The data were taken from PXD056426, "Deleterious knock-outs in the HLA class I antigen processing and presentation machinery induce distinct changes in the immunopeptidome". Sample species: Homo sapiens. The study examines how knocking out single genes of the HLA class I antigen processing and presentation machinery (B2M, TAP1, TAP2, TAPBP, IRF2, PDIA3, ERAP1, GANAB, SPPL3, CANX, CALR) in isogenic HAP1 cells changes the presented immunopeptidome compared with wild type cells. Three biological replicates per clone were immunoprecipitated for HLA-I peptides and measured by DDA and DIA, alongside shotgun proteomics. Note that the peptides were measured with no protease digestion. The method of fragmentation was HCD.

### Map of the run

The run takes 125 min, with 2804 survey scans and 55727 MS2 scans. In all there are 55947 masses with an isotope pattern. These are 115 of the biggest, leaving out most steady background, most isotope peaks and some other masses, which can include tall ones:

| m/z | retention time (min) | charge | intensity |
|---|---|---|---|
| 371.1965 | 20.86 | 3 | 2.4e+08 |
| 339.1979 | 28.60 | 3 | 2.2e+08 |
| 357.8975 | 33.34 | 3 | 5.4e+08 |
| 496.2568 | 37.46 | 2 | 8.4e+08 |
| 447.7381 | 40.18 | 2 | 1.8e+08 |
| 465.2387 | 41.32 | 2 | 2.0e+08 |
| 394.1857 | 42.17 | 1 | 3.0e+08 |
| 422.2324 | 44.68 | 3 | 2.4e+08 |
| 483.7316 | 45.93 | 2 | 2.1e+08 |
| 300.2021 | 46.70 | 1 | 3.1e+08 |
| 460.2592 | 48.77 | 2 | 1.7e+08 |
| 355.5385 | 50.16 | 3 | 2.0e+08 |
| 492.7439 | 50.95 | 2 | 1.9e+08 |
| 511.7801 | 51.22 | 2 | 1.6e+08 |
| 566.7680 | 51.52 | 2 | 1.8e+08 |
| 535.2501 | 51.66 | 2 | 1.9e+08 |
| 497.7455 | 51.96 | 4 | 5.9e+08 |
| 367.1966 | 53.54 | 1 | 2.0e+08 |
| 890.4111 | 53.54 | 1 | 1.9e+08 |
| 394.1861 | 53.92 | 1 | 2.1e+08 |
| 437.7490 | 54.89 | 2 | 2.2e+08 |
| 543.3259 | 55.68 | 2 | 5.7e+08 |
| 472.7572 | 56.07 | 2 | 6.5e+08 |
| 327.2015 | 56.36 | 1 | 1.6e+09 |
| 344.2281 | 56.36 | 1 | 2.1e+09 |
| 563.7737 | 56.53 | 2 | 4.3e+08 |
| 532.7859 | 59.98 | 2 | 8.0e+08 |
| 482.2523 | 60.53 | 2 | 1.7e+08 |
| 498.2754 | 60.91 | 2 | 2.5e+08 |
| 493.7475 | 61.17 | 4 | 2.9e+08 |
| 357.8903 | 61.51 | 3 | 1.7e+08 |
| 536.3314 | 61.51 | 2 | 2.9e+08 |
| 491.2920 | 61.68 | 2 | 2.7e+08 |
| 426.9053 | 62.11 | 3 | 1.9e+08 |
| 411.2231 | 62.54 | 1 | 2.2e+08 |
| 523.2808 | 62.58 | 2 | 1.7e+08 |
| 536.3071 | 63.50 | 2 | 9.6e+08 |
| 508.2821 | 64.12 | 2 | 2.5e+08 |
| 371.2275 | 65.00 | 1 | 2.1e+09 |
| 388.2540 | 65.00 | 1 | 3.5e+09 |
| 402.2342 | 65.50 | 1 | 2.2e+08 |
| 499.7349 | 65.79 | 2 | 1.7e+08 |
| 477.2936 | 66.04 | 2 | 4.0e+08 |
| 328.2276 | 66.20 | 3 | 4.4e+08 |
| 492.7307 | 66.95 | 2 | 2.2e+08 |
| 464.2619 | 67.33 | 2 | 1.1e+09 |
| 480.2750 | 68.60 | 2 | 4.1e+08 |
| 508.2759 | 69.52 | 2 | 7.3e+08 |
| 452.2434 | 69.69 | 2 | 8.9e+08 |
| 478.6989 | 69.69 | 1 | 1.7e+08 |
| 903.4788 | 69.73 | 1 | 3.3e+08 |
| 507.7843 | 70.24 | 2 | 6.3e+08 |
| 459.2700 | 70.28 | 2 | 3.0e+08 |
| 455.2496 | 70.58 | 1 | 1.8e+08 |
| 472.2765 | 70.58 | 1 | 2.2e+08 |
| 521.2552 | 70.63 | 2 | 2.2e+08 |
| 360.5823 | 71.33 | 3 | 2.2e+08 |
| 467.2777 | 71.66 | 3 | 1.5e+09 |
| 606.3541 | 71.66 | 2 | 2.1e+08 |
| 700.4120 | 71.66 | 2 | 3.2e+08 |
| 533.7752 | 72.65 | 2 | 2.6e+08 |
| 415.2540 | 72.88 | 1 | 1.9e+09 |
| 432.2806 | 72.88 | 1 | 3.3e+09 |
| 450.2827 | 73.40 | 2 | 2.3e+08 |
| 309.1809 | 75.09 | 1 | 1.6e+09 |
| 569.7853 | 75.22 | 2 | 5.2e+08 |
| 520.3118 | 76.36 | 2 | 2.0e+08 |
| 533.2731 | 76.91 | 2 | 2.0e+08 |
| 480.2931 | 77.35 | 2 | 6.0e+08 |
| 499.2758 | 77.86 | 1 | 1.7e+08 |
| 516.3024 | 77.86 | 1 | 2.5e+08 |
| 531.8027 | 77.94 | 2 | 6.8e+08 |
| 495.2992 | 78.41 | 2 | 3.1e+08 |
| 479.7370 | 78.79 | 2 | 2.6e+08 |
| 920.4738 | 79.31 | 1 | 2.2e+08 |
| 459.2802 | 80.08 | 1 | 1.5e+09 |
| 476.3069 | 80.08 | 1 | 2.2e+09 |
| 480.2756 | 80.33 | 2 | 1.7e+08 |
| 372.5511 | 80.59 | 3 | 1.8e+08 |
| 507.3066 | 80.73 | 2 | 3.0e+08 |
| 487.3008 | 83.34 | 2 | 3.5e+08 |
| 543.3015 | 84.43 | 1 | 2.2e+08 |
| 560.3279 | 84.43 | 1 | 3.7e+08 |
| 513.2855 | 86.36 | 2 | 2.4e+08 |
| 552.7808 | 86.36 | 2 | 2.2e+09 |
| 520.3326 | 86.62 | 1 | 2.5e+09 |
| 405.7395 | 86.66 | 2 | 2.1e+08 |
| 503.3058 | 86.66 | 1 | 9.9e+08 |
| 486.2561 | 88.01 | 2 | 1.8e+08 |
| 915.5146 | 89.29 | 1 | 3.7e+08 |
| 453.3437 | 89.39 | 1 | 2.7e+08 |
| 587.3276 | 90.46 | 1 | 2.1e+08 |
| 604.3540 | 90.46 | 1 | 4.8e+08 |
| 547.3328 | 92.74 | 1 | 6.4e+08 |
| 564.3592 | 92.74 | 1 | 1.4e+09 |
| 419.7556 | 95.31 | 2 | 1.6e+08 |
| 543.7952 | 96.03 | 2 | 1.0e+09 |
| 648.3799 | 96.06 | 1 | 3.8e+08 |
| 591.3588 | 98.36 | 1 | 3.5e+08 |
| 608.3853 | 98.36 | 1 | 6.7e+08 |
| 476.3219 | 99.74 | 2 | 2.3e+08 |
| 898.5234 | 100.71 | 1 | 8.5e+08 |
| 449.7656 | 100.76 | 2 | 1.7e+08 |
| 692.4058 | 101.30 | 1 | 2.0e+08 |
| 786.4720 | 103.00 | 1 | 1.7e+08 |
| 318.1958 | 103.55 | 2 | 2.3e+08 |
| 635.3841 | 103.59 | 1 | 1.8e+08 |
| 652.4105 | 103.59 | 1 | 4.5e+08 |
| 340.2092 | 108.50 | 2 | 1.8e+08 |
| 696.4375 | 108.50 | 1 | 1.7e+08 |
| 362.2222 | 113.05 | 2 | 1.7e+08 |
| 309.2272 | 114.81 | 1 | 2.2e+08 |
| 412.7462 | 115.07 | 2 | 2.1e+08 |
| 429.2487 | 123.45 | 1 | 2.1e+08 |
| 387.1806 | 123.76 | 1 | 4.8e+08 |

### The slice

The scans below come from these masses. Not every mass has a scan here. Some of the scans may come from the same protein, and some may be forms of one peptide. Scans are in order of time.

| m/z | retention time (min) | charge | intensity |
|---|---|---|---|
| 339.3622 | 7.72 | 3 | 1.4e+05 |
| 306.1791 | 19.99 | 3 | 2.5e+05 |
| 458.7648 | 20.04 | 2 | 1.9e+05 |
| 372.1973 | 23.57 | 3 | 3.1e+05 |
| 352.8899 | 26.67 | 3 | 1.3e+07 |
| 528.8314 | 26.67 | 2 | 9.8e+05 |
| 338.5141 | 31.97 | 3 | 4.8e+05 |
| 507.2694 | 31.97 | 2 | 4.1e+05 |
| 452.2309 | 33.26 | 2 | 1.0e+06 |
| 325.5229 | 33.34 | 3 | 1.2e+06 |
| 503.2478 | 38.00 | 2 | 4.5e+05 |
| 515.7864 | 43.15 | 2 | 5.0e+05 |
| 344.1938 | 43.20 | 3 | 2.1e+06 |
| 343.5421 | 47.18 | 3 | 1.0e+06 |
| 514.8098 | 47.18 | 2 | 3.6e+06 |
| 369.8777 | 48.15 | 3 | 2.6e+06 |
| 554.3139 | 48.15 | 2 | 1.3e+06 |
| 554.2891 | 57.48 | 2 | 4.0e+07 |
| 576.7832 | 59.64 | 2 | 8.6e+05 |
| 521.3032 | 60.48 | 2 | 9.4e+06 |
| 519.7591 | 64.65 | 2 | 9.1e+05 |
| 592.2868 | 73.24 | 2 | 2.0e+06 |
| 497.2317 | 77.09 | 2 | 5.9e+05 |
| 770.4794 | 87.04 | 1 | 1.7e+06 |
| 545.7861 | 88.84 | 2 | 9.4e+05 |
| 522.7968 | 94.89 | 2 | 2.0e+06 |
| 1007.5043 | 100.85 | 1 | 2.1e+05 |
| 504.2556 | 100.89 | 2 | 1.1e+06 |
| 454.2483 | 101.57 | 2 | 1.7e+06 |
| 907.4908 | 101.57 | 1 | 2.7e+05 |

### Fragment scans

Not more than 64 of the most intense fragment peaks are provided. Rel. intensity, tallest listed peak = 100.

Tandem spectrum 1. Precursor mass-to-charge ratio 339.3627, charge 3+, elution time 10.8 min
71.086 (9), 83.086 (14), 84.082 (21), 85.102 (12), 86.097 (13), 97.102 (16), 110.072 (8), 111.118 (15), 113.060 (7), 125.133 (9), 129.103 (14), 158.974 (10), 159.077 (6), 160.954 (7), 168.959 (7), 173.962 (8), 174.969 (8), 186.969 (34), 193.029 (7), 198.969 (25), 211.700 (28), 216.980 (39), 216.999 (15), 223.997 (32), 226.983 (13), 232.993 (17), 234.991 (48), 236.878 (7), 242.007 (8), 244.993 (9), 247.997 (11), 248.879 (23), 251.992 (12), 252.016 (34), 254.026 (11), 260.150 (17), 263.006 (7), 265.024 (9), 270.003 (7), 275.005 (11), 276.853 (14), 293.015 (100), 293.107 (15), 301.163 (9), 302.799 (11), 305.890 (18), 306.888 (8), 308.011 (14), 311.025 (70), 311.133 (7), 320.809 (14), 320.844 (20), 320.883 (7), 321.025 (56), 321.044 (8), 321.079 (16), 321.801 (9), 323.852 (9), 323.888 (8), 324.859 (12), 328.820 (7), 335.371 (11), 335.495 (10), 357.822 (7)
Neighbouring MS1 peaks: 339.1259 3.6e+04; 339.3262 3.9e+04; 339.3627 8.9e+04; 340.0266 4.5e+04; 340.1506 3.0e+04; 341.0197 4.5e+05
Sequence: no reliable match

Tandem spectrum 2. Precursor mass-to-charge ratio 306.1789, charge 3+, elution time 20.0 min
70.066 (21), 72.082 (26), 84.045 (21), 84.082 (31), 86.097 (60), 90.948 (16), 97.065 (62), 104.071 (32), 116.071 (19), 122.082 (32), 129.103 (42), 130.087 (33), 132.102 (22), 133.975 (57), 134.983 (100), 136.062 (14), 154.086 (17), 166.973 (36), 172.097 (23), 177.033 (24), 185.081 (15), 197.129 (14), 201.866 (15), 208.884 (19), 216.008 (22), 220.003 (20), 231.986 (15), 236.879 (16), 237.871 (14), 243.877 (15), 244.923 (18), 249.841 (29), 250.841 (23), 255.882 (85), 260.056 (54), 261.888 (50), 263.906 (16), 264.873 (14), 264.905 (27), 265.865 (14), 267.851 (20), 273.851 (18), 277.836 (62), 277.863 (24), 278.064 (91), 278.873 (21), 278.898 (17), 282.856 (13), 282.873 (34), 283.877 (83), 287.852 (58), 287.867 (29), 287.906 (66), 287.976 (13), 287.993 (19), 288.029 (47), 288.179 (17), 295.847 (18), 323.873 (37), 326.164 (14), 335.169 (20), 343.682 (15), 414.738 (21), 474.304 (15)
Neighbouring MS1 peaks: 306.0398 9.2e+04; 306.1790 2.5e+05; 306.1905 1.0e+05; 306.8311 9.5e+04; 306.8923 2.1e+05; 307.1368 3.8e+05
Sequence: KEQGSRVL [highly likely, 90%]
Source protein: SWI/SNF-related matrix-associated actin-dependent regulator of chromatin subfamily A member 1 (SMARCA1, P28370) (or a close relative)
Explained peaks:
m/z 86.097: immonium L/I
m/z 84.082: immonium K-17
m/z 72.082: immonium V
m/z 132.102: y1
m/z 84.045: immonium E-18
m/z 335.169: b6-17^2+
m/z 474.304: y4
m/z 343.682: b6^2+

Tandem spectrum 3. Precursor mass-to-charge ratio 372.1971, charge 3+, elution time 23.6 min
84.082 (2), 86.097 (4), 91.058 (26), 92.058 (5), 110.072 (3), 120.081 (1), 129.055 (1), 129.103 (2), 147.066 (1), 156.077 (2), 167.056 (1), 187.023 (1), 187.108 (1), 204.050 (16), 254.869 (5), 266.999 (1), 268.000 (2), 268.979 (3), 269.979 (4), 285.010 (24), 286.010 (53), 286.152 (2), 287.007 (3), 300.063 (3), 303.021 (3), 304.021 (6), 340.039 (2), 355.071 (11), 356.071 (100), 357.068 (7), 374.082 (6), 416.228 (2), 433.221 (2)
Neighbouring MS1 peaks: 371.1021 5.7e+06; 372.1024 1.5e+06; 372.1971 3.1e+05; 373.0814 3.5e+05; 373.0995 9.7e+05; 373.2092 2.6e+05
Sequence: REFIERQH [highly likely, 90%]
Source protein: NADH dehydrogenase [ubiquinone] 1 beta subcomplex subunit 10 (NDUFB10, O96000)
Explained peaks:
m/z 86.097: immonium L/I
m/z 110.072: immonium H
m/z 433.221: b3
m/z 156.077: y1
m/z 416.228: b6^2+
m/z 286.152: b2
m/z 120.081: immonium F

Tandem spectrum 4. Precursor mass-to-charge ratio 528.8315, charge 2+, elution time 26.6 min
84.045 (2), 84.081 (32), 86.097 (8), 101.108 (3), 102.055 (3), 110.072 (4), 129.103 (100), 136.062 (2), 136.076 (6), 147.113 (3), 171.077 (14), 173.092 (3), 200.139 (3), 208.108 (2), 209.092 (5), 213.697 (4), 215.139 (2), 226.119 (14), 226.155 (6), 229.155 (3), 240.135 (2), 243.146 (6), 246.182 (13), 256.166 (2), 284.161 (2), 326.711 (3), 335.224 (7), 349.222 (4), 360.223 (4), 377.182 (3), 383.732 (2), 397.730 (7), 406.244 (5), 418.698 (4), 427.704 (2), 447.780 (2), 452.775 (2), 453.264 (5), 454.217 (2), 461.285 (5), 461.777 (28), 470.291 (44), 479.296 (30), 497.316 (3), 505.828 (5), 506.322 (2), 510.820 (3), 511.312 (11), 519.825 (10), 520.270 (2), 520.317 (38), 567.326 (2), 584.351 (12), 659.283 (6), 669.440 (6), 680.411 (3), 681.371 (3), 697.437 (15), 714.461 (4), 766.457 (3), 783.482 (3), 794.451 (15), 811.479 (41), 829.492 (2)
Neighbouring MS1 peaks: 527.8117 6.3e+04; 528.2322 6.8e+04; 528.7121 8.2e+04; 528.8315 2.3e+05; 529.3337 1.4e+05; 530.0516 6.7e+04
Sequence: KLRGEINKV [almost certain, 99%]
Source protein: RuvB-like 1 (RUVBL1, Q9Y265)
Explained peaks:
m/z 470.291: b8^2+
m/z 811.479: b7
m/z 520.317: precursor-17^2+
m/z 84.081: immonium K-17
m/z 461.777: b8-17^2+
m/z 697.437: b6
m/z 794.451: b7-17
m/z 246.182: y2
m/z 584.351: b5
m/z 519.825: precursor-18^2+
m/z 86.097: immonium L/I
m/z 397.730: b7-17^2+
m/z 243.146: int. NK
m/z 669.440: a6
m/z 406.244: b7^2+
m/z 461.285: b8-18^2+
m/z 360.223: y3
m/z 349.222: b6^2+
m/z 229.155: y2-17
m/z 783.482: a7
m/z 680.411: b6-17
m/z 102.055: immonium E
m/z 101.108: a1
m/z 84.045: immonium E-18
m/z 567.326: b5-17

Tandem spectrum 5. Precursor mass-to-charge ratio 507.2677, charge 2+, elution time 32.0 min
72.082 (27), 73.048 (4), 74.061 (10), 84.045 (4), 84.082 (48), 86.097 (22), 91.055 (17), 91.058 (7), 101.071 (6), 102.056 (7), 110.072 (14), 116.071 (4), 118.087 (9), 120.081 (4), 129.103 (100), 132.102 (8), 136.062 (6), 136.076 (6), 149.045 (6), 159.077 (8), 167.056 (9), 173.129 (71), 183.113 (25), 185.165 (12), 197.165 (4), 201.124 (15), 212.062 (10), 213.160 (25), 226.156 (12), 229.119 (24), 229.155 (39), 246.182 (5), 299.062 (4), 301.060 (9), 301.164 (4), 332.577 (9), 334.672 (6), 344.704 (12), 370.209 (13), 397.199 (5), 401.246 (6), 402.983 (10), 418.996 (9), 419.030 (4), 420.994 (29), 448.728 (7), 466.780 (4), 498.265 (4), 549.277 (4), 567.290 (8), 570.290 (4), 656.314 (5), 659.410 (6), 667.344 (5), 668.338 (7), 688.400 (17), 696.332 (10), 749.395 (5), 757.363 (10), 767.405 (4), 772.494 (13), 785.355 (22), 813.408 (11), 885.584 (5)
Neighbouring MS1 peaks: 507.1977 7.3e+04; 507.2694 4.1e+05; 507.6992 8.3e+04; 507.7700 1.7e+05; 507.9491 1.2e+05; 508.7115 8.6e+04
Sequence: TVDKHSVEV [almost certain, 98%]
Source protein: Eukaryotic translation initiation factor 3 subunit F (EIF3F, O00303)
Explained peaks:
m/z 173.129: a2
m/z 84.082: immonium K-17
m/z 72.082: immonium V
m/z 183.113: b2-18
m/z 229.119: y2-18
m/z 201.124: b2
m/z 110.072: immonium H
m/z 813.408: y7
m/z 74.061: a1
m/z 118.087: y1
m/z 668.338: b6
m/z 102.056: immonium E
m/z 448.728: b8^2+
m/z 334.672: b6^2+
m/z 749.395: b7-18
m/z 570.290: y5
m/z 767.405: b7
m/z 498.265: precursor-18^2+
m/z 84.045: immonium E-18

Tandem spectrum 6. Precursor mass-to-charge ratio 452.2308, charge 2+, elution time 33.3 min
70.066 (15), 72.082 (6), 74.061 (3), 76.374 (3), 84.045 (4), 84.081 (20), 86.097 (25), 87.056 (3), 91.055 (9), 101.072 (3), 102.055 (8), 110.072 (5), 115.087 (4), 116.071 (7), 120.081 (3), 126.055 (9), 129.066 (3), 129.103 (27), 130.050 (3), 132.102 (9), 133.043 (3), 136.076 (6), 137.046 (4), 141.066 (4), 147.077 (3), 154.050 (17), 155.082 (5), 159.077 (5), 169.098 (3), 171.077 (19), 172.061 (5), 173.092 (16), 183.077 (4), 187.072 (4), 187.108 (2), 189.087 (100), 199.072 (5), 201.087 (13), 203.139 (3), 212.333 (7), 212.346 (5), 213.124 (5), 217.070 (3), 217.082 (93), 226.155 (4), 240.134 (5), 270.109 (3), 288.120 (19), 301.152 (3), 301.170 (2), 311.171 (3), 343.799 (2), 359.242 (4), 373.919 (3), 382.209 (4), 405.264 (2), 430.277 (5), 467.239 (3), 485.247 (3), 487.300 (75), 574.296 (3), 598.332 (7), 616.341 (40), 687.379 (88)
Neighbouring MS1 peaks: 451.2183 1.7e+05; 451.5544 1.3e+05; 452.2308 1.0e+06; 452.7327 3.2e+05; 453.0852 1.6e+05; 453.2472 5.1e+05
Sequence: SEAEGARAL [almost certain, 99%]
Source protein: Anion exchange protein 2 (SLC4A2, P04920)
Explained peaks:
m/z 189.087: a2
m/z 217.082: b2
m/z 687.379: y7
m/z 487.300: y5
m/z 616.341: y6
m/z 86.097: immonium L/I
m/z 288.120: b3
m/z 173.092: int. EA-28
m/z 201.087: int. EA
m/z 132.102: y1
m/z 102.055: immonium E
m/z 598.332: y6-18
m/z 159.077: int. EG-28
m/z 430.277: y4
m/z 199.072: b2-18
m/z 187.072: int. EG
m/z 183.077: int. EA-18
m/z 359.242: y3
m/z 84.045: immonium E-18
m/z 270.109: b3-18
m/z 101.072: int. GA-28
m/z 129.066: int. GA
m/z 203.139: y2

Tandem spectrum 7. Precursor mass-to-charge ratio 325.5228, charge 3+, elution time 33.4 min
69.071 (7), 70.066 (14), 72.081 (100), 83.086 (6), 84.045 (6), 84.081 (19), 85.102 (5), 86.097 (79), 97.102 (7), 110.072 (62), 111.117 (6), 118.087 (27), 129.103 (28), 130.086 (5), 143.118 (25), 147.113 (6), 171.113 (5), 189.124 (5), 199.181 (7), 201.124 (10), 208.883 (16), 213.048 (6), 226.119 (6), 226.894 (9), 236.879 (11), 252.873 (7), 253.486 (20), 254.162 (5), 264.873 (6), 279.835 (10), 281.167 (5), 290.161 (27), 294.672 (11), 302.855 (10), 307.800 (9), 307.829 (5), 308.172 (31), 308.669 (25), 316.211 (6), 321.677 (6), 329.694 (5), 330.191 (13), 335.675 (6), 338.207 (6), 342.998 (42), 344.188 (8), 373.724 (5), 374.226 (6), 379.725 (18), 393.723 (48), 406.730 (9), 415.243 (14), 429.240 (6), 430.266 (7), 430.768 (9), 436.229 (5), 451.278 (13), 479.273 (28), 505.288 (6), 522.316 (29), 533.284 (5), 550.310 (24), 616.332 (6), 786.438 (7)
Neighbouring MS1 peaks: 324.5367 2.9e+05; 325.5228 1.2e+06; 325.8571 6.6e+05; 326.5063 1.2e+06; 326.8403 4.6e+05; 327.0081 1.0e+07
Sequence: GLHPRPQAV [almost certain, 99%]
Source protein: Solute carrier family 38 member 10 (SLC38A10, Q9HBR0)
Explained peaks:
m/z 72.081: immonium V
m/z 86.097: immonium L/I
m/z 110.072: immonium H
m/z 393.723: b7^2+
m/z 308.172: b3
m/z 479.273: int. PRPQ
m/z 118.087: y1
m/z 290.161: b3-18
m/z 143.118: a2
m/z 550.310: int. PRPQA
m/z 70.066: immonium P
m/z 786.438: b7
m/z 429.240: b8^2+
m/z 84.045: immonium Q-17
m/z 226.119: int. PQ
m/z 254.162: int. PR
m/z 281.167: b5^2+
m/z 189.124: y2
m/z 329.694: b6^2+
m/z 171.113: b2

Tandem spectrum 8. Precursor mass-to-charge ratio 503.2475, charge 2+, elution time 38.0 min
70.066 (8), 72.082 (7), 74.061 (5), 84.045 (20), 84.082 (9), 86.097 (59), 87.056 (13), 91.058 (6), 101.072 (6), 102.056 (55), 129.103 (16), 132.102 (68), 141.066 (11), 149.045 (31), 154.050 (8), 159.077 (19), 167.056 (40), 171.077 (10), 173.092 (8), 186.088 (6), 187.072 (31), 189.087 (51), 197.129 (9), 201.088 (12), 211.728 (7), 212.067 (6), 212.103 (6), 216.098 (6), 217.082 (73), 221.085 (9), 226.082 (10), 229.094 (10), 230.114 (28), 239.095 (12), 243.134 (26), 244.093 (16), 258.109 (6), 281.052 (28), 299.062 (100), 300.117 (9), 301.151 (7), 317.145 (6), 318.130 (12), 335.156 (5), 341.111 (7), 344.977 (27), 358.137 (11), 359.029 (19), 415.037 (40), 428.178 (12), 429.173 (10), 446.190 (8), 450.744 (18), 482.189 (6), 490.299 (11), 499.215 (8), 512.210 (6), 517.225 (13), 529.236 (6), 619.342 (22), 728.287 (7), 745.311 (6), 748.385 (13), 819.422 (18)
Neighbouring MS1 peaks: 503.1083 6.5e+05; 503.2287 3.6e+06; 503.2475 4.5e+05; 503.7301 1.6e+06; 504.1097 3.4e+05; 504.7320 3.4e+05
Sequence: GEAEETTRL [almost certain, 99%]
Source protein: Myb-related transcription factor, partner of profilin (MYPOP, Q86VE0)
Explained peaks:
m/z 132.102: y1
m/z 86.097: immonium L/I
m/z 102.056: immonium E
m/z 187.072: b2
m/z 230.114: a3
m/z 619.342: y5
m/z 84.045: immonium E-18
m/z 159.077: a2
m/z 819.422: y7
m/z 748.385: y6
m/z 490.299: y4
m/z 258.109: b3
m/z 74.061: immonium T

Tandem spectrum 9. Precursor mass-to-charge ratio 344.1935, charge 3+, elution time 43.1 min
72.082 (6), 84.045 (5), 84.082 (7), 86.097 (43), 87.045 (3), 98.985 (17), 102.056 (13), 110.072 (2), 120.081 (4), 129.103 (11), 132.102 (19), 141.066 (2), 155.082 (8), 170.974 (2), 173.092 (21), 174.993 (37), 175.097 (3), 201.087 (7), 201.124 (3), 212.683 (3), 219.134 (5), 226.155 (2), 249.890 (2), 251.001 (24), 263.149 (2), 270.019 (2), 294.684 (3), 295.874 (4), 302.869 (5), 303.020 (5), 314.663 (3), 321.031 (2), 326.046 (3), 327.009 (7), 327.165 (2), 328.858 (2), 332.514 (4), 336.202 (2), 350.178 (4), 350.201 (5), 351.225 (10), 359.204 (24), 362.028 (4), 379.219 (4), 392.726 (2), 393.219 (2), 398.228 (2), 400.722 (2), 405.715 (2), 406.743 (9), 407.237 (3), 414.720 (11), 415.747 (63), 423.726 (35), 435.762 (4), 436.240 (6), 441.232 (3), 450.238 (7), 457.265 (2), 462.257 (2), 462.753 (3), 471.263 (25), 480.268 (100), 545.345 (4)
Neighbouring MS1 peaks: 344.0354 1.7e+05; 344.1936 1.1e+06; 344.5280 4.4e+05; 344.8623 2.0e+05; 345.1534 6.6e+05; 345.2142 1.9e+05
Sequence: AEERGRLSL [almost certain, 99%]
Source protein: Uncharacterized protein KIAA0930 (KIAA0930, Q6ICG6)
Explained peaks:
m/z 480.268: y8^2+
m/z 415.747: y7^2+
m/z 86.097: immonium L/I
m/z 471.263: y8-18^2+
m/z 173.092: a2
m/z 132.102: y1
m/z 102.056: immonium E
m/z 351.225: y6^2+
m/z 406.743: y7-18^2+
m/z 201.087: b2
m/z 450.238: b8^2+
m/z 219.134: y2
m/z 84.045: immonium E-18
m/z 350.178: b6^2+
m/z 545.345: y5
m/z 407.237: y7-17^2+
m/z 441.232: b8-18^2+
m/z 201.124: y2-18

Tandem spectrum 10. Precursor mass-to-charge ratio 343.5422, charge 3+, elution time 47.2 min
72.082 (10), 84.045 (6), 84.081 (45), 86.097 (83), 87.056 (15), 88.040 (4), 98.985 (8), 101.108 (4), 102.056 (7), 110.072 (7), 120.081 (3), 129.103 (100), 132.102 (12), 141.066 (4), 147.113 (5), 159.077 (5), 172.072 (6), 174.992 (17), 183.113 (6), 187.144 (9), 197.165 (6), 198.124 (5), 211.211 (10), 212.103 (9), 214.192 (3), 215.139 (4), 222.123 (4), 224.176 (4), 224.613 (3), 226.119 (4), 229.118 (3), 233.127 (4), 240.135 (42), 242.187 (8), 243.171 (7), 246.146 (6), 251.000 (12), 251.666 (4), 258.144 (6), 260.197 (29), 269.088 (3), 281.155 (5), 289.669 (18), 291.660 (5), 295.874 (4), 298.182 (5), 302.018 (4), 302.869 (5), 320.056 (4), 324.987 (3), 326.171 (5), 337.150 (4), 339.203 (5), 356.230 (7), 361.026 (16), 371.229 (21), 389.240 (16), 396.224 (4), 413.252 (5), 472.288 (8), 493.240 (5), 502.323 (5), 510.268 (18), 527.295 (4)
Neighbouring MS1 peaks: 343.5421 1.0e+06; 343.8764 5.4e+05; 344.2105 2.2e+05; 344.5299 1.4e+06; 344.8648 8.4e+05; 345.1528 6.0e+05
Sequence: KLNGNLEKI [almost certain, 99%]
Source protein: Kinesin-like protein KIF11 (KIF11, P52732)
Explained peaks:
m/z 86.097: immonium L/I
m/z 84.081: immonium K-17
m/z 260.197: y2
m/z 371.229: y3-18
m/z 510.268: b5-17
m/z 389.240: y3
m/z 87.056: immonium N
m/z 132.102: y1
m/z 242.187: b2
m/z 243.171: y2-17
m/z 102.056: immonium E
m/z 356.230: b3
m/z 84.045: immonium E-18
m/z 413.252: b4
m/z 339.203: b3-17
m/z 198.124: b4-18^2+
m/z 502.323: y4
m/z 101.108: a1
m/z 396.224: b4-17
m/z 527.295: b5
m/z 251.666: y4^2+
m/z 224.176: b2-18
m/z 214.192: a2

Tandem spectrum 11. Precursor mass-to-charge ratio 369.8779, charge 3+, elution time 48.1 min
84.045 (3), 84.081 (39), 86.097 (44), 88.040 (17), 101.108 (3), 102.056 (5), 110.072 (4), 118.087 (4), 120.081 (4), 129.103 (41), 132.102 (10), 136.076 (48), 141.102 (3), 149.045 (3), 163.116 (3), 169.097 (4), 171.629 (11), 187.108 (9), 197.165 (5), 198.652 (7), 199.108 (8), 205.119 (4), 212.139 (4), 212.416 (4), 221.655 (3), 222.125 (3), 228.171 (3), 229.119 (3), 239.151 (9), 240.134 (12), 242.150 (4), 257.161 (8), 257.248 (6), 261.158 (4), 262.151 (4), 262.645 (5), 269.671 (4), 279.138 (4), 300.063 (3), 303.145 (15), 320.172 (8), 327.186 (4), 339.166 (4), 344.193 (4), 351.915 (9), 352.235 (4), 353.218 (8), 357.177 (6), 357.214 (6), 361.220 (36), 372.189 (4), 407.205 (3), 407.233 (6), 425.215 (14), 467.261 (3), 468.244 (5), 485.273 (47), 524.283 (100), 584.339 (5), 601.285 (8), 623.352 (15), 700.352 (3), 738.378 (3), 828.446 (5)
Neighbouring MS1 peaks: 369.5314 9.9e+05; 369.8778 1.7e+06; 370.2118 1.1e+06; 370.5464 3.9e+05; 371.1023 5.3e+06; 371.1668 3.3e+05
Sequence: KQIDVYRSV [almost certain, 99%]
Source protein: Kinesin-like protein KIF11 (KIF11, P52732)
Explained peaks:
m/z 524.283: y4
m/z 136.076: immonium Y
m/z 485.273: b4
m/z 86.097: immonium L/I
m/z 84.081: immonium K-17
m/z 361.220: y3
m/z 88.040: immonium D
m/z 623.352: y5
m/z 240.134: b2-17
m/z 187.108: y2-18
m/z 239.151: b2-18
m/z 257.161: b2
m/z 320.172: int. YR
m/z 353.218: b3-17
m/z 357.177: int. QID
m/z 468.244: b4-17
m/z 262.645: y4^2+
m/z 584.339: b5
m/z 205.119: y2
m/z 344.193: y3-17
m/z 120.081: b2-18^2+
m/z 242.150: int. QI
m/z 352.235: b3-18
m/z 118.087: y1
m/z 101.108: a1
m/z 467.261: b4-18
m/z 229.119: int. ID
m/z 407.205: int. YRS
m/z 738.378: y6
m/z 84.045: immonium Q-17

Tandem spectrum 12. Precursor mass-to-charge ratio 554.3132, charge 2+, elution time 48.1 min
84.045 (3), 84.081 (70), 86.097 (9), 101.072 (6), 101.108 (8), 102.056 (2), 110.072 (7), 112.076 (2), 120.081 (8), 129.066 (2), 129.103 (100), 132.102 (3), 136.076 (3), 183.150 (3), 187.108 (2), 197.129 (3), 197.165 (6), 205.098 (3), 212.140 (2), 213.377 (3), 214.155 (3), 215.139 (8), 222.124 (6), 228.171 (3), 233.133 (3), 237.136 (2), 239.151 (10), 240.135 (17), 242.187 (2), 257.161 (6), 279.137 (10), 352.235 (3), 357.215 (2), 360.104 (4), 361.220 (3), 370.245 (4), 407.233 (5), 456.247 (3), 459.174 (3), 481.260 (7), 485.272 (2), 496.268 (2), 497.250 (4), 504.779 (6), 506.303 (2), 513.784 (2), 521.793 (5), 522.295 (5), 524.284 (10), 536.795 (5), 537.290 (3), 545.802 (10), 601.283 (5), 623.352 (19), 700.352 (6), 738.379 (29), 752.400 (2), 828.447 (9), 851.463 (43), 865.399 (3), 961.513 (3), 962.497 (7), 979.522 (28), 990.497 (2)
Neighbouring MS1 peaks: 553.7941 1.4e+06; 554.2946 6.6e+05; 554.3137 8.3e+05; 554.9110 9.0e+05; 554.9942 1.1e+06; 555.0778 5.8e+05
The same neutral mass as scan 11, at another charge and at about the same time. Recurring here: that scan's b2, b4, y3, y4, y5 and y6.
Sequence: KQIDVYRSV [almost certain, 99%]
Source protein: Kinesin-like protein KIF11 (KIF11, P52732)
Explained peaks:
m/z 84.081: immonium K-17
m/z 851.463: y7
m/z 738.379: y6
m/z 979.522: y8
m/z 623.352: y5
m/z 240.135: b2-17
m/z 545.802: precursor-17^2+
m/z 524.284: y4
m/z 239.151: b2-18
m/z 86.097: immonium L/I
m/z 101.108: a1
m/z 962.497: y8-17
m/z 481.260: y8-18^2+
m/z 101.072: immonium Q
m/z 257.161: b2
m/z 370.245: b3
m/z 84.045: immonium Q-17
m/z 961.513: y8-18
m/z 352.235: b3-18
m/z 456.247: int. QIDV
m/z 136.076: immonium Y
m/z 361.220: y3
m/z 485.272: b4
m/z 187.108: y2-18
Probably co-isolated: KLDEDVKM(ox)I, 2+, precursor 553.79. Ions: y1 132.102, b2 242.187, y2 279.137, b3 357.215, y3 407.233, y4 506.303, b5 601.283, b6 700.352, b7 828.447, y7 865.399

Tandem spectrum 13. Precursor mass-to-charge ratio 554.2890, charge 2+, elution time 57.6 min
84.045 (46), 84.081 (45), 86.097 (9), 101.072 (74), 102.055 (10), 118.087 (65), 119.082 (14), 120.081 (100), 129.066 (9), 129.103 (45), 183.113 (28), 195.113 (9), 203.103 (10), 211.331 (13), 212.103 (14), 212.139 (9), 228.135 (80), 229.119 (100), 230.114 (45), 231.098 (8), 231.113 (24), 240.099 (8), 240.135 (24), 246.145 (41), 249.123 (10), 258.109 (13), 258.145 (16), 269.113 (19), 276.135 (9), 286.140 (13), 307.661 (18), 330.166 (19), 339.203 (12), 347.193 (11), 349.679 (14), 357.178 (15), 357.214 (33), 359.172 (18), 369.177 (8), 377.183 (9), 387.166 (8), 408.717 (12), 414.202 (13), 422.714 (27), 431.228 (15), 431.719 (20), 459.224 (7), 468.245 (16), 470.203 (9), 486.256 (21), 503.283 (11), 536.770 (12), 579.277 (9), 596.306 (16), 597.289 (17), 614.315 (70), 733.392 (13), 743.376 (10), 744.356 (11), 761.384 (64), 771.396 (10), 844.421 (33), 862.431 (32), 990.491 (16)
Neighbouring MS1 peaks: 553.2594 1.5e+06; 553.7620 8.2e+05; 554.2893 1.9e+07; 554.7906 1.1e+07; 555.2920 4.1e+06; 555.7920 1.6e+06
Sequence: KEVEQFTQV [almost certain, 99%]
Source protein: NADH dehydrogenase [ubiquinone] 1 beta subcomplex subunit 10 (NDUFB10, O96000)
Explained peaks:
m/z 120.081: immonium F
m/z 229.119: y2-17
m/z 228.135: y2-18
m/z 101.072: immonium Q
m/z 614.315: b5
m/z 118.087: y1
m/z 761.384: b6
m/z 84.045: immonium E-18
m/z 84.081: immonium K-17
m/z 230.114: int. TQ
m/z 246.145: y2
m/z 844.421: b7-18
m/z 357.214: b3
m/z 862.431: b7
m/z 422.714: b7-18^2+
m/z 240.135: b2-18
m/z 231.113: int. FT-18
m/z 486.256: b4
m/z 431.719: b7^2+
m/z 330.166: y3-17
m/z 307.661: b5^2+
m/z 359.172: int. QFT-18
m/z 597.289: b5-17
m/z 258.145: b2
m/z 990.491: b8
m/z 468.245: b4-18
m/z 596.306: b5-18
m/z 357.178: int. VEQ
m/z 212.103: int. TQ-18
m/z 258.109: int. EQ
m/z 733.392: a6
m/z 339.203: b3-18
m/z 347.193: y3
m/z 744.356: b6-17
m/z 743.376: b6-18
m/z 102.055: immonium E
m/z 249.123: int. FT
m/z 276.135: int. QF
m/z 377.183: int. QFT
m/z 240.099: int. EQ-18

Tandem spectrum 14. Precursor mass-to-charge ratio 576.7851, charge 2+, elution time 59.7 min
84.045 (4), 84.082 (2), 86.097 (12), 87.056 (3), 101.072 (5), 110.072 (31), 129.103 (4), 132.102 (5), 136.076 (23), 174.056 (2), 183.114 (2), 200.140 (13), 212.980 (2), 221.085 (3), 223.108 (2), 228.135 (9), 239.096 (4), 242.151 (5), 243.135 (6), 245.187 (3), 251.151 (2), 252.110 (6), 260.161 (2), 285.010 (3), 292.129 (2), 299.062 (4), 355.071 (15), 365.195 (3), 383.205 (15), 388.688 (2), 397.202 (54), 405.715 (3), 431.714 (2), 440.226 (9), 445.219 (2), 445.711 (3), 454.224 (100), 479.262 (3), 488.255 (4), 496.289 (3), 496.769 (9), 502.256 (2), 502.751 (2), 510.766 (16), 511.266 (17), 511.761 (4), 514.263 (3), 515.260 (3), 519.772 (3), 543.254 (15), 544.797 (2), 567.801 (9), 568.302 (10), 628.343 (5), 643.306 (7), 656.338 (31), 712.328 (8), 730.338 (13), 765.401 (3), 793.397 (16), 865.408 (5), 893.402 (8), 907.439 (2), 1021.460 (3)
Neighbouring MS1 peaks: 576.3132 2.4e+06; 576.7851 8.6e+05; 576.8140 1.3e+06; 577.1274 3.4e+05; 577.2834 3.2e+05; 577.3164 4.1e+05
Sequence: REEVESYQL [highly likely, 85%]
Source protein: Cadherin EGF LAG seven-pass G-type receptor 2 (CELSR2, Q9HCU4)
Explained peaks:
m/z 136.076: immonium Y
m/z 730.338: b6
m/z 86.097: immonium L/I
m/z 893.402: b7
m/z 712.328: b6-18
m/z 643.306: b5
m/z 243.135: y2-17
m/z 101.072: immonium Q
m/z 132.102: y1
m/z 242.151: y2-18
m/z 865.408: a7
m/z 84.045: immonium E-18
m/z 1021.460: b8
m/z 514.263: b4
m/z 260.161: y2
Probably co-isolated: REQELHNLL, 2+, precursor 576.31. Ions: y2 245.187, y4 496.289, b4 543.254, b5 656.338, b6 793.397, b7 907.439

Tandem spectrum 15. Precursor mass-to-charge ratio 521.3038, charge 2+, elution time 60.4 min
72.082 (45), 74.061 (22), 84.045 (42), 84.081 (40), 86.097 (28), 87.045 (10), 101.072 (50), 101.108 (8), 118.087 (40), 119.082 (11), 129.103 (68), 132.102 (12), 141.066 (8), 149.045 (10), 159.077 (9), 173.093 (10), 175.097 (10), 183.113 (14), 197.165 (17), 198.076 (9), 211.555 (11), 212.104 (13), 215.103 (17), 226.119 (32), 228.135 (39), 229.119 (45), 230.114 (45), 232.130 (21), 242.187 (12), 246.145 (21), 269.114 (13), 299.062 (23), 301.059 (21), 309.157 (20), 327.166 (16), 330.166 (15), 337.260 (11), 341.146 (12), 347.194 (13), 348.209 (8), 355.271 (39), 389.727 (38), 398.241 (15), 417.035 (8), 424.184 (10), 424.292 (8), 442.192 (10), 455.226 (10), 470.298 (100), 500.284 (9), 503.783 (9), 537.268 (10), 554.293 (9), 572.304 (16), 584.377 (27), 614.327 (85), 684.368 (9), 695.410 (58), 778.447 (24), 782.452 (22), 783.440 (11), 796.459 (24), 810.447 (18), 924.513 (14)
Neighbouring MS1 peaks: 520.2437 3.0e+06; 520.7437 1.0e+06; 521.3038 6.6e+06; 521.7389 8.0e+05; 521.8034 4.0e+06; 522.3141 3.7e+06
Sequence: KLIDPQTQV [almost certain, 99%]
Source protein: DCC-interacting protein 13-alpha (APPL1, Q9UKG1)
Explained peaks:
m/z 470.298: b4
m/z 695.410: b6
m/z 101.072: immonium Q
m/z 72.082: immonium V
m/z 229.119: y2-17
m/z 84.045: immonium Q-17
m/z 84.081: immonium K-17
m/z 118.087: y1
m/z 355.271: b3
m/z 228.135: y2-18
m/z 389.727: b7-18^2+
m/z 86.097: immonium L/I
m/z 796.459: b7
m/z 778.447: b7-18
m/z 74.061: immonium T
m/z 246.145: y2
m/z 309.157: int. PQT-18
m/z 572.304: y5
m/z 327.166: int. PQT
m/z 330.166: y3-17
m/z 924.513: b8
m/z 347.194: y3
m/z 242.187: b2
m/z 341.146: int. DPQ
m/z 337.260: b3-18
m/z 455.226: int. PQTQ
m/z 442.192: int. DPQT
m/z 554.293: y5-18
m/z 348.209: b6^2+
m/z 101.108: a1

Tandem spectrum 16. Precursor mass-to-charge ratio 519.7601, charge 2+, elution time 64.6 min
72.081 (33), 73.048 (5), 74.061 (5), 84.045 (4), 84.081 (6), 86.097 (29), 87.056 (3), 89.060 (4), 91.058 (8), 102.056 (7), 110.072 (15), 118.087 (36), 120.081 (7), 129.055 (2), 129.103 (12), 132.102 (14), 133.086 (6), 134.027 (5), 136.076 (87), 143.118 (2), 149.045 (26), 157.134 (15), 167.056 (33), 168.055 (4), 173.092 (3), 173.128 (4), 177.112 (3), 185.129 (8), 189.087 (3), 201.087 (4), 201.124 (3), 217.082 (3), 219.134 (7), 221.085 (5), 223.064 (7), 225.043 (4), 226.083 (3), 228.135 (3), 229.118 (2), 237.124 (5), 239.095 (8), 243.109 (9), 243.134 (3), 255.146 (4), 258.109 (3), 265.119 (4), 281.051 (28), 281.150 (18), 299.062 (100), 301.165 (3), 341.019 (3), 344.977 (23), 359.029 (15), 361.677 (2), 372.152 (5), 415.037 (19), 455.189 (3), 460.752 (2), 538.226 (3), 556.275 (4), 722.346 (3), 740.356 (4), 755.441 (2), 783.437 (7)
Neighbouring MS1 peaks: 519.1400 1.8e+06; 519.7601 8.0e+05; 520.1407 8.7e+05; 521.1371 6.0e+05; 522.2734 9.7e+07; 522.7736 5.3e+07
Sequence: ALNQETTYV [almost certain, 98%]
Source protein: GPN-loop GTPase 1 (GPN1, Q9HCN4)
Explained peaks:
m/z 136.076: immonium Y
m/z 118.087: y1
m/z 72.081: immonium V
m/z 86.097: immonium L/I
m/z 281.150: y2
m/z 157.134: a2
m/z 185.129: b2
m/z 102.056: immonium E
m/z 74.061: immonium T
m/z 372.152: int. NQE
m/z 84.045: immonium E-18
m/z 740.356: y6
m/z 556.275: b5
m/z 722.346: y6-18
m/z 87.056: immonium N

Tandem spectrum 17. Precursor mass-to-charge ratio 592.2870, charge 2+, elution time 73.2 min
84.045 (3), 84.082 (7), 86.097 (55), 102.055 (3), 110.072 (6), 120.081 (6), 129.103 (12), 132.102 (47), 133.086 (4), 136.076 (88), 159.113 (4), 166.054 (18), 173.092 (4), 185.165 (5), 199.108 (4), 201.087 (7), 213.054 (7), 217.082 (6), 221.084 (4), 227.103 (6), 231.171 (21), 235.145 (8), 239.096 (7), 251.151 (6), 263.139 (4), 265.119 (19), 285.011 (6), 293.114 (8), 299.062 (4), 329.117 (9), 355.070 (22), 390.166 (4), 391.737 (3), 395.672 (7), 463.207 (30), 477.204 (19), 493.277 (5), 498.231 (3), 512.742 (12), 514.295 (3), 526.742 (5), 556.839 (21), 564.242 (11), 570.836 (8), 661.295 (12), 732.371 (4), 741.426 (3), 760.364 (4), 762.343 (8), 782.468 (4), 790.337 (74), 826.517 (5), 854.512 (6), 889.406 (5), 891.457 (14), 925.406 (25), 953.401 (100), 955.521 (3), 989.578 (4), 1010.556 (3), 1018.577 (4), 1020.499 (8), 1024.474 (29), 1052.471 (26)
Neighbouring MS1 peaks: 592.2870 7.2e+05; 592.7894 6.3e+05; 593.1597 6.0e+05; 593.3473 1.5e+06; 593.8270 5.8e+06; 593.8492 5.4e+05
Sequence: YEDRPEYVL [almost certain, 99%]
Source protein: Cadherin EGF LAG seven-pass G-type receptor 2 (CELSR2, Q9HCU4)
Explained peaks:
m/z 953.401: b7
m/z 136.076: immonium Y
m/z 790.337: b6
m/z 86.097: immonium L/I
m/z 132.102: y1
m/z 1024.474: a8
m/z 1052.471: b8
m/z 925.406: a7
m/z 231.171: y2
m/z 477.204: b7^2+
m/z 265.119: a2
m/z 891.457: y7
m/z 661.295: b5
m/z 564.242: b4
m/z 235.145: int. YV-28
m/z 1020.499: y8
m/z 762.343: a6
m/z 293.114: b2
m/z 395.672: b6^2+
m/z 227.103: int. PE
m/z 526.742: b8^2+
m/z 390.166: int. PEY
m/z 199.108: int. PE-28
m/z 263.139: int. YV
m/z 102.055: immonium E
m/z 498.231: int. EDRP
m/z 84.045: immonium E-18

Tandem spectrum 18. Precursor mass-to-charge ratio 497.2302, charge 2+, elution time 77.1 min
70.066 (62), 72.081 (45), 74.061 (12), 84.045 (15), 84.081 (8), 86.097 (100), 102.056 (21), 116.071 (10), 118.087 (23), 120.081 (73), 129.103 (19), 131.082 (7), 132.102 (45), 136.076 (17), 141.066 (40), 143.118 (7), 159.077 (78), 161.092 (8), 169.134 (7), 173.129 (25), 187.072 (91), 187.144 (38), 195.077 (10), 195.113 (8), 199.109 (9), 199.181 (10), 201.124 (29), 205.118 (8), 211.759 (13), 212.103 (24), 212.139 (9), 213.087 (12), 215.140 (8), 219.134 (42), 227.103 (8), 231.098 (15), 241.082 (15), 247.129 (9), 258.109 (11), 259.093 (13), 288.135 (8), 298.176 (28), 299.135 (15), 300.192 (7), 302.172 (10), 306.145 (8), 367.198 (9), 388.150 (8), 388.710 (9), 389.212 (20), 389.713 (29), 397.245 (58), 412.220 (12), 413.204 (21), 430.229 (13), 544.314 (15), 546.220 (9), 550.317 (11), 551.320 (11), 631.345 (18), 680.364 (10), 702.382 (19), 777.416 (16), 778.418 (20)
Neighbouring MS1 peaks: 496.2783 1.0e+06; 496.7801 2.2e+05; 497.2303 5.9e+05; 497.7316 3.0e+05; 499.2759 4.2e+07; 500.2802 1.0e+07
Sequence: not identified

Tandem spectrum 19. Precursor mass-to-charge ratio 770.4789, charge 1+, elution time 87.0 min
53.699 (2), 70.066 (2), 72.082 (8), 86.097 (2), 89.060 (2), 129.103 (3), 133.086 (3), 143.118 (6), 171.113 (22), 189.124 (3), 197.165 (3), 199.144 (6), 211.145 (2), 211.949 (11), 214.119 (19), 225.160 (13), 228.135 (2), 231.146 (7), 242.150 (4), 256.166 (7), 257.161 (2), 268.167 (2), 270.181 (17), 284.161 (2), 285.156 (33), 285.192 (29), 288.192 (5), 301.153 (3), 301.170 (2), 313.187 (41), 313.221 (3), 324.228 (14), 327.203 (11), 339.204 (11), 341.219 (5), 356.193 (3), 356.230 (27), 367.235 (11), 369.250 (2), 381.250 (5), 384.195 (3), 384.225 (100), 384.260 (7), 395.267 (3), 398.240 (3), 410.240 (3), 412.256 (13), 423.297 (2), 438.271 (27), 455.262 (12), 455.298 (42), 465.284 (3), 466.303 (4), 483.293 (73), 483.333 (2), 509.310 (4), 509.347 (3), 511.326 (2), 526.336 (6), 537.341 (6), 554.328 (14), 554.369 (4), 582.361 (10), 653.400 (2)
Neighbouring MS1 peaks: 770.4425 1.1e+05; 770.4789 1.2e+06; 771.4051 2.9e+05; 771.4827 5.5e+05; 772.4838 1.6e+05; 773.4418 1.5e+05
Sequence: VVGAGVVGL [highly likely, 85%]
Explained peaks:
m/z 384.225: b5
m/z 483.293: b6
m/z 455.298: a6
m/z 313.187: int. GVVG
m/z 285.156: int. VGAG
m/z 356.230: a5
m/z 171.113: y2-18
m/z 270.181: y3-18
m/z 327.203: b4
m/z 582.361: b7
m/z 72.082: immonium V
m/z 256.166: b3
m/z 199.144: b2
m/z 288.192: y3
m/z 554.369: a7
m/z 465.284: b6-18
m/z 189.124: y2
m/z 228.135: int. VGA
m/z 369.250: y4-18
m/z 86.097: immonium L/I

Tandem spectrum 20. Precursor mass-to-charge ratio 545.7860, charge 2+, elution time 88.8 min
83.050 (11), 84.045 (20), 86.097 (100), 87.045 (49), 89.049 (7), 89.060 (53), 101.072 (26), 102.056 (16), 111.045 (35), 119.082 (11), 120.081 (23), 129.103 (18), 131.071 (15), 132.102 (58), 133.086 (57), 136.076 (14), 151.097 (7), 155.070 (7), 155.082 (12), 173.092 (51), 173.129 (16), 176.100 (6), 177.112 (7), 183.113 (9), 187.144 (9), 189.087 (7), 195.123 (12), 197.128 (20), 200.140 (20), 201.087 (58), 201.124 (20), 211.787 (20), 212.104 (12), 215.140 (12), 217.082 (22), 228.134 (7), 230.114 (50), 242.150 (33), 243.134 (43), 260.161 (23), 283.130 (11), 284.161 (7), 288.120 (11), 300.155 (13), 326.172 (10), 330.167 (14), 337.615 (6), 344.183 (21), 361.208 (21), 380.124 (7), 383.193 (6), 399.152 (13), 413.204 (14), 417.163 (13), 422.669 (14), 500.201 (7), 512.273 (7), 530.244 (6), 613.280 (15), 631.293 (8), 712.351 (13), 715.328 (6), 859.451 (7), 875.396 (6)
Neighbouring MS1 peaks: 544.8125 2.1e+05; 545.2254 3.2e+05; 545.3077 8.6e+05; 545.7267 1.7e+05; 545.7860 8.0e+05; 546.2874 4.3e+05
Sequence: AESELTVTQL [almost certain, 99%]
Source protein: Kanadaptin (SLC4A1AP, Q9BWU0)
Explained peaks:
m/z 86.097: immonium L/I
m/z 132.102: y1
m/z 201.087: b2
m/z 173.092: a2
m/z 243.134: y2-17
m/z 242.150: y2-18
m/z 101.072: immonium Q
m/z 260.161: y2
m/z 361.208: y3
m/z 344.183: y3-17
m/z 84.045: immonium E-18
m/z 102.056: immonium E
m/z 613.280: b6-18
m/z 330.167: int. SEL
m/z 712.351: b7-18
m/z 417.163: b4
m/z 399.152: b4-18
m/z 288.120: b3
m/z 631.293: b6
m/z 530.244: b5

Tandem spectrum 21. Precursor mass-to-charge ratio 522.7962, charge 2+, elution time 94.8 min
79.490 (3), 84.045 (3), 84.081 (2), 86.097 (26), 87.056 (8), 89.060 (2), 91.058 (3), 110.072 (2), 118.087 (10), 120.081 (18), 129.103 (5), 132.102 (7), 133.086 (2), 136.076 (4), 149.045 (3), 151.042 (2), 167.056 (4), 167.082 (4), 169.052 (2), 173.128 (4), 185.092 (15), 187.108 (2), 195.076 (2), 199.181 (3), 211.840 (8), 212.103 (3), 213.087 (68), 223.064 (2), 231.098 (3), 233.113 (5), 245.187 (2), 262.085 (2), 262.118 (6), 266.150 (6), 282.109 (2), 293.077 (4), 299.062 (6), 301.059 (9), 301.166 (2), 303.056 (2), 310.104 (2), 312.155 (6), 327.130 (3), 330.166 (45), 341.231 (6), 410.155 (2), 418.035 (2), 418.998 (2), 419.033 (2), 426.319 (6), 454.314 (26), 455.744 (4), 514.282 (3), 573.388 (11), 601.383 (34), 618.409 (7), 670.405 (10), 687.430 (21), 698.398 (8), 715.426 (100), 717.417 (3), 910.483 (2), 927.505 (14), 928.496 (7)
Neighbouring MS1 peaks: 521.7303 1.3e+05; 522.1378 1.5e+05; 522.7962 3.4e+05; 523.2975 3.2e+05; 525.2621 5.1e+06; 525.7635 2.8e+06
Sequence: RLALFNPDV [almost certain, 99%]
Source protein: Cytochrome c oxidase subunit NDUFA4 (NDUFA4, O00483)
Explained peaks:
m/z 715.426: b6
m/z 213.087: int. PD
m/z 330.166: y3
m/z 601.383: b5
m/z 454.314: b4
m/z 86.097: immonium L/I
m/z 687.430: a6
m/z 120.081: immonium F
m/z 185.092: int. PD-28
m/z 927.505: b8
m/z 573.388: a5
m/z 118.087: y1
m/z 87.056: immonium N
m/z 698.398: b6-17
m/z 312.155: y3-18
m/z 426.319: a4
m/z 262.118: int. FN
m/z 341.231: b3
m/z 233.113: y2
m/z 455.744: b8-17^2+
m/z 327.130: int. NPD
m/z 514.282: precursor-17^2+
m/z 212.103: int. NP
m/z 910.483: b8-17

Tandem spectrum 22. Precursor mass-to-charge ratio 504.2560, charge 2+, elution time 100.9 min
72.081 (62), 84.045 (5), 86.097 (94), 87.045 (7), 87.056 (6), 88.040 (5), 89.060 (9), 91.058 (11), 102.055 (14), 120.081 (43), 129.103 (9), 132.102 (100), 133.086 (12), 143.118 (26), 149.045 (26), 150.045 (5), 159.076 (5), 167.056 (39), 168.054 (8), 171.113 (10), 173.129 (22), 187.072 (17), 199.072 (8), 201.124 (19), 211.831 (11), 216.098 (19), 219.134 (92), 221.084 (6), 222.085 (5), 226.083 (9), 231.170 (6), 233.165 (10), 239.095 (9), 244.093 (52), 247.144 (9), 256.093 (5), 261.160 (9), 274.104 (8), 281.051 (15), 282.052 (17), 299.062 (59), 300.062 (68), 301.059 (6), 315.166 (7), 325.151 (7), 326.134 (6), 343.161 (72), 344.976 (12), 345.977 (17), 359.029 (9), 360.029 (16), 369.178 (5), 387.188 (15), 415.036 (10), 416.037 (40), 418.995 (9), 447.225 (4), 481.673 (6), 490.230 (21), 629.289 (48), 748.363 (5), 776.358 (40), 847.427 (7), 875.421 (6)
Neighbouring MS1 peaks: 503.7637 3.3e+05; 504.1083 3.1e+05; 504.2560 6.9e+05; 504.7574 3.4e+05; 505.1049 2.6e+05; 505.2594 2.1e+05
Sequence: NEVFIGESL [almost certain, 99%]
Source protein: NAD kinase 2, mitochondrial (NADK2, Q4G0N4)
Explained peaks:
m/z 132.102: y1
m/z 86.097: immonium L/I
m/z 219.134: y2
m/z 343.161: b3
m/z 72.081: immonium V
m/z 244.093: b2
m/z 120.081: immonium F
m/z 143.118: int. IG-28
m/z 490.230: b4
m/z 216.098: a2
m/z 201.124: y2-18
m/z 187.072: int. GE
m/z 387.188: y4-18
m/z 102.055: immonium E
m/z 233.165: int. FI-28
m/z 171.113: int. IG
m/z 226.083: b2-18
m/z 261.160: int. FI
m/z 247.144: int. VF
m/z 274.104: int. GES
m/z 315.166: a3
m/z 325.151: b3-18
m/z 326.134: b3-17
m/z 87.056: a1
m/z 159.076: int. GE-28
m/z 84.045: immonium E-18
m/z 256.093: int. GES-18
m/z 447.225: int. FIGE

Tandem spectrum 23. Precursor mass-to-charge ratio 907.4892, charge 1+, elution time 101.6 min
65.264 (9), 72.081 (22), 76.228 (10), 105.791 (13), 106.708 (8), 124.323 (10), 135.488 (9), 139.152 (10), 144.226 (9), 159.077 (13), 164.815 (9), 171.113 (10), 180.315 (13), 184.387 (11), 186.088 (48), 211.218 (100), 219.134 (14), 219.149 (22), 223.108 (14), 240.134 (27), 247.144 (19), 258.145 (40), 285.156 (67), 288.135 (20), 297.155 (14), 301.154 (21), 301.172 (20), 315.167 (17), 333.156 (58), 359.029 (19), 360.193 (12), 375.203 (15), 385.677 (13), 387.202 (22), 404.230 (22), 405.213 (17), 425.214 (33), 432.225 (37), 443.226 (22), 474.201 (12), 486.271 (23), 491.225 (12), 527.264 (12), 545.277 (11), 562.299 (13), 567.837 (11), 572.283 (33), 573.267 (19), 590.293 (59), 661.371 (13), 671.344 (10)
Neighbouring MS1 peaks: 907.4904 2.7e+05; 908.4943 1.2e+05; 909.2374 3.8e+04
Sequence: SAVGQFVSL [highly likely, 95%]
Source protein: Transcription factor IIIB 90 kDa subunit (BRF1, Q92994)
Explained peaks:
m/z 285.156: int. VGQ
m/z 590.293: b6
m/z 333.156: int. GQF
m/z 258.145: b3
m/z 432.225: int. VGQF
m/z 572.283: b6-18
m/z 425.214: b5-18
m/z 72.081: immonium V
m/z 443.226: b5
m/z 573.267: b6-17
m/z 315.167: b4
m/z 375.203: int. QFV
m/z 219.134: y2
m/z 297.155: b4-18
m/z 159.077: b2
m/z 562.299: a6

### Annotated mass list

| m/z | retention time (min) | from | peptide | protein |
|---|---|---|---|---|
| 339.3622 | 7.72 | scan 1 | no label | - |
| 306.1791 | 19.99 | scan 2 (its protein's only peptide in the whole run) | KEQGSRVL | SMARCA1 (or a close relative) (rests on one peptide) |
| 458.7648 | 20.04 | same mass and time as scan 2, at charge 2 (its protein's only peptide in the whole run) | KEQGSRVL | SMARCA1 (or a close relative) (rests on one peptide) |
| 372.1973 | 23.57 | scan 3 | REFIERQH | NDUFB10 |
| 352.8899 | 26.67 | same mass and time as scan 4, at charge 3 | KLRGEINKV | RUVBL1 |
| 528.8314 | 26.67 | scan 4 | KLRGEINKV | RUVBL1 |
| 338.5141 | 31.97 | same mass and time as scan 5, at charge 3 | TVDKHSVEV | EIF3F |
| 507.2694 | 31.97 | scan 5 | TVDKHSVEV | EIF3F |
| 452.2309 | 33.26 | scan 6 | SEAEGARAL | SLC4A2 |
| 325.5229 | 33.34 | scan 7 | GLHPRPQAV | SLC38A10 |
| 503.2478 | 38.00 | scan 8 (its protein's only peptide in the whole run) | GEAEETTRL | MYPOP (rests on one peptide) |
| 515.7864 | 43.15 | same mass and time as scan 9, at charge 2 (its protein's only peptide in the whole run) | AEERGRLSL | KIAA0930 (rests on one peptide) |
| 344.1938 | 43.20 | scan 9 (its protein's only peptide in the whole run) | AEERGRLSL | KIAA0930 (rests on one peptide) |
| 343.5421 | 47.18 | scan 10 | KLNGNLEKI | KIF11 |
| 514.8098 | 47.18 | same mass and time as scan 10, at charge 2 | KLNGNLEKI | KIF11 |
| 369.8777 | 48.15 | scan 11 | KQIDVYRSV | KIF11 |
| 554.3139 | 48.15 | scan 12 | KQIDVYRSV | KIF11 |
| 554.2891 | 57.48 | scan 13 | KEVEQFTQV | NDUFB10 |
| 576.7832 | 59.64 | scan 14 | REEVESYQL | CELSR2 |
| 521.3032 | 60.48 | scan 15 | KLIDPQTQV | APPL1 |
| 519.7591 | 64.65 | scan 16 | ALNQETTYV | GPN1 |
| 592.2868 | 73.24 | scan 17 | YEDRPEYVL | CELSR2 |
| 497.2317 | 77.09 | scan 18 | no label | - |
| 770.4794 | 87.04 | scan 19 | VVGAGVVGL | - |
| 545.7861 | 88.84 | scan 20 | AESELTVTQL | SLC4A1AP |
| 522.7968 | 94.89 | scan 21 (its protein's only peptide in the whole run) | RLALFNPDV | NDUFA4 (rests on one peptide) |
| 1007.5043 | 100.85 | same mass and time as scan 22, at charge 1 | NEVFIGESL | NADK2 |
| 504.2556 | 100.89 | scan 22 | NEVFIGESL | NADK2 |
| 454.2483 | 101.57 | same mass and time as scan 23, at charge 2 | SAVGQFVSL | BRF1 |
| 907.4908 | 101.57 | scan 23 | SAVGQFVSL | BRF1 |

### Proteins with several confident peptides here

- Scans 3 and 13: 2 peptides of NADH dehydrogenase [ubiquinone] 1 beta subcomplex subunit 10 (NDUFB10, O96000). These scans cover residues 43-50 and 121-129 of its 172 residues.
- Scans 10, 11 and 12: 2 peptides of Kinesin-like protein KIF11 (KIF11, P52732). These scans cover residues 77-85 and 803-811 of its 1056 residues.
- Scans 14 and 17: 2 peptides of Cadherin EGF LAG seven-pass G-type receptor 2 (CELSR2, Q9HCU4). These scans cover residues 357-365 and 986-994 of its 2923 residues.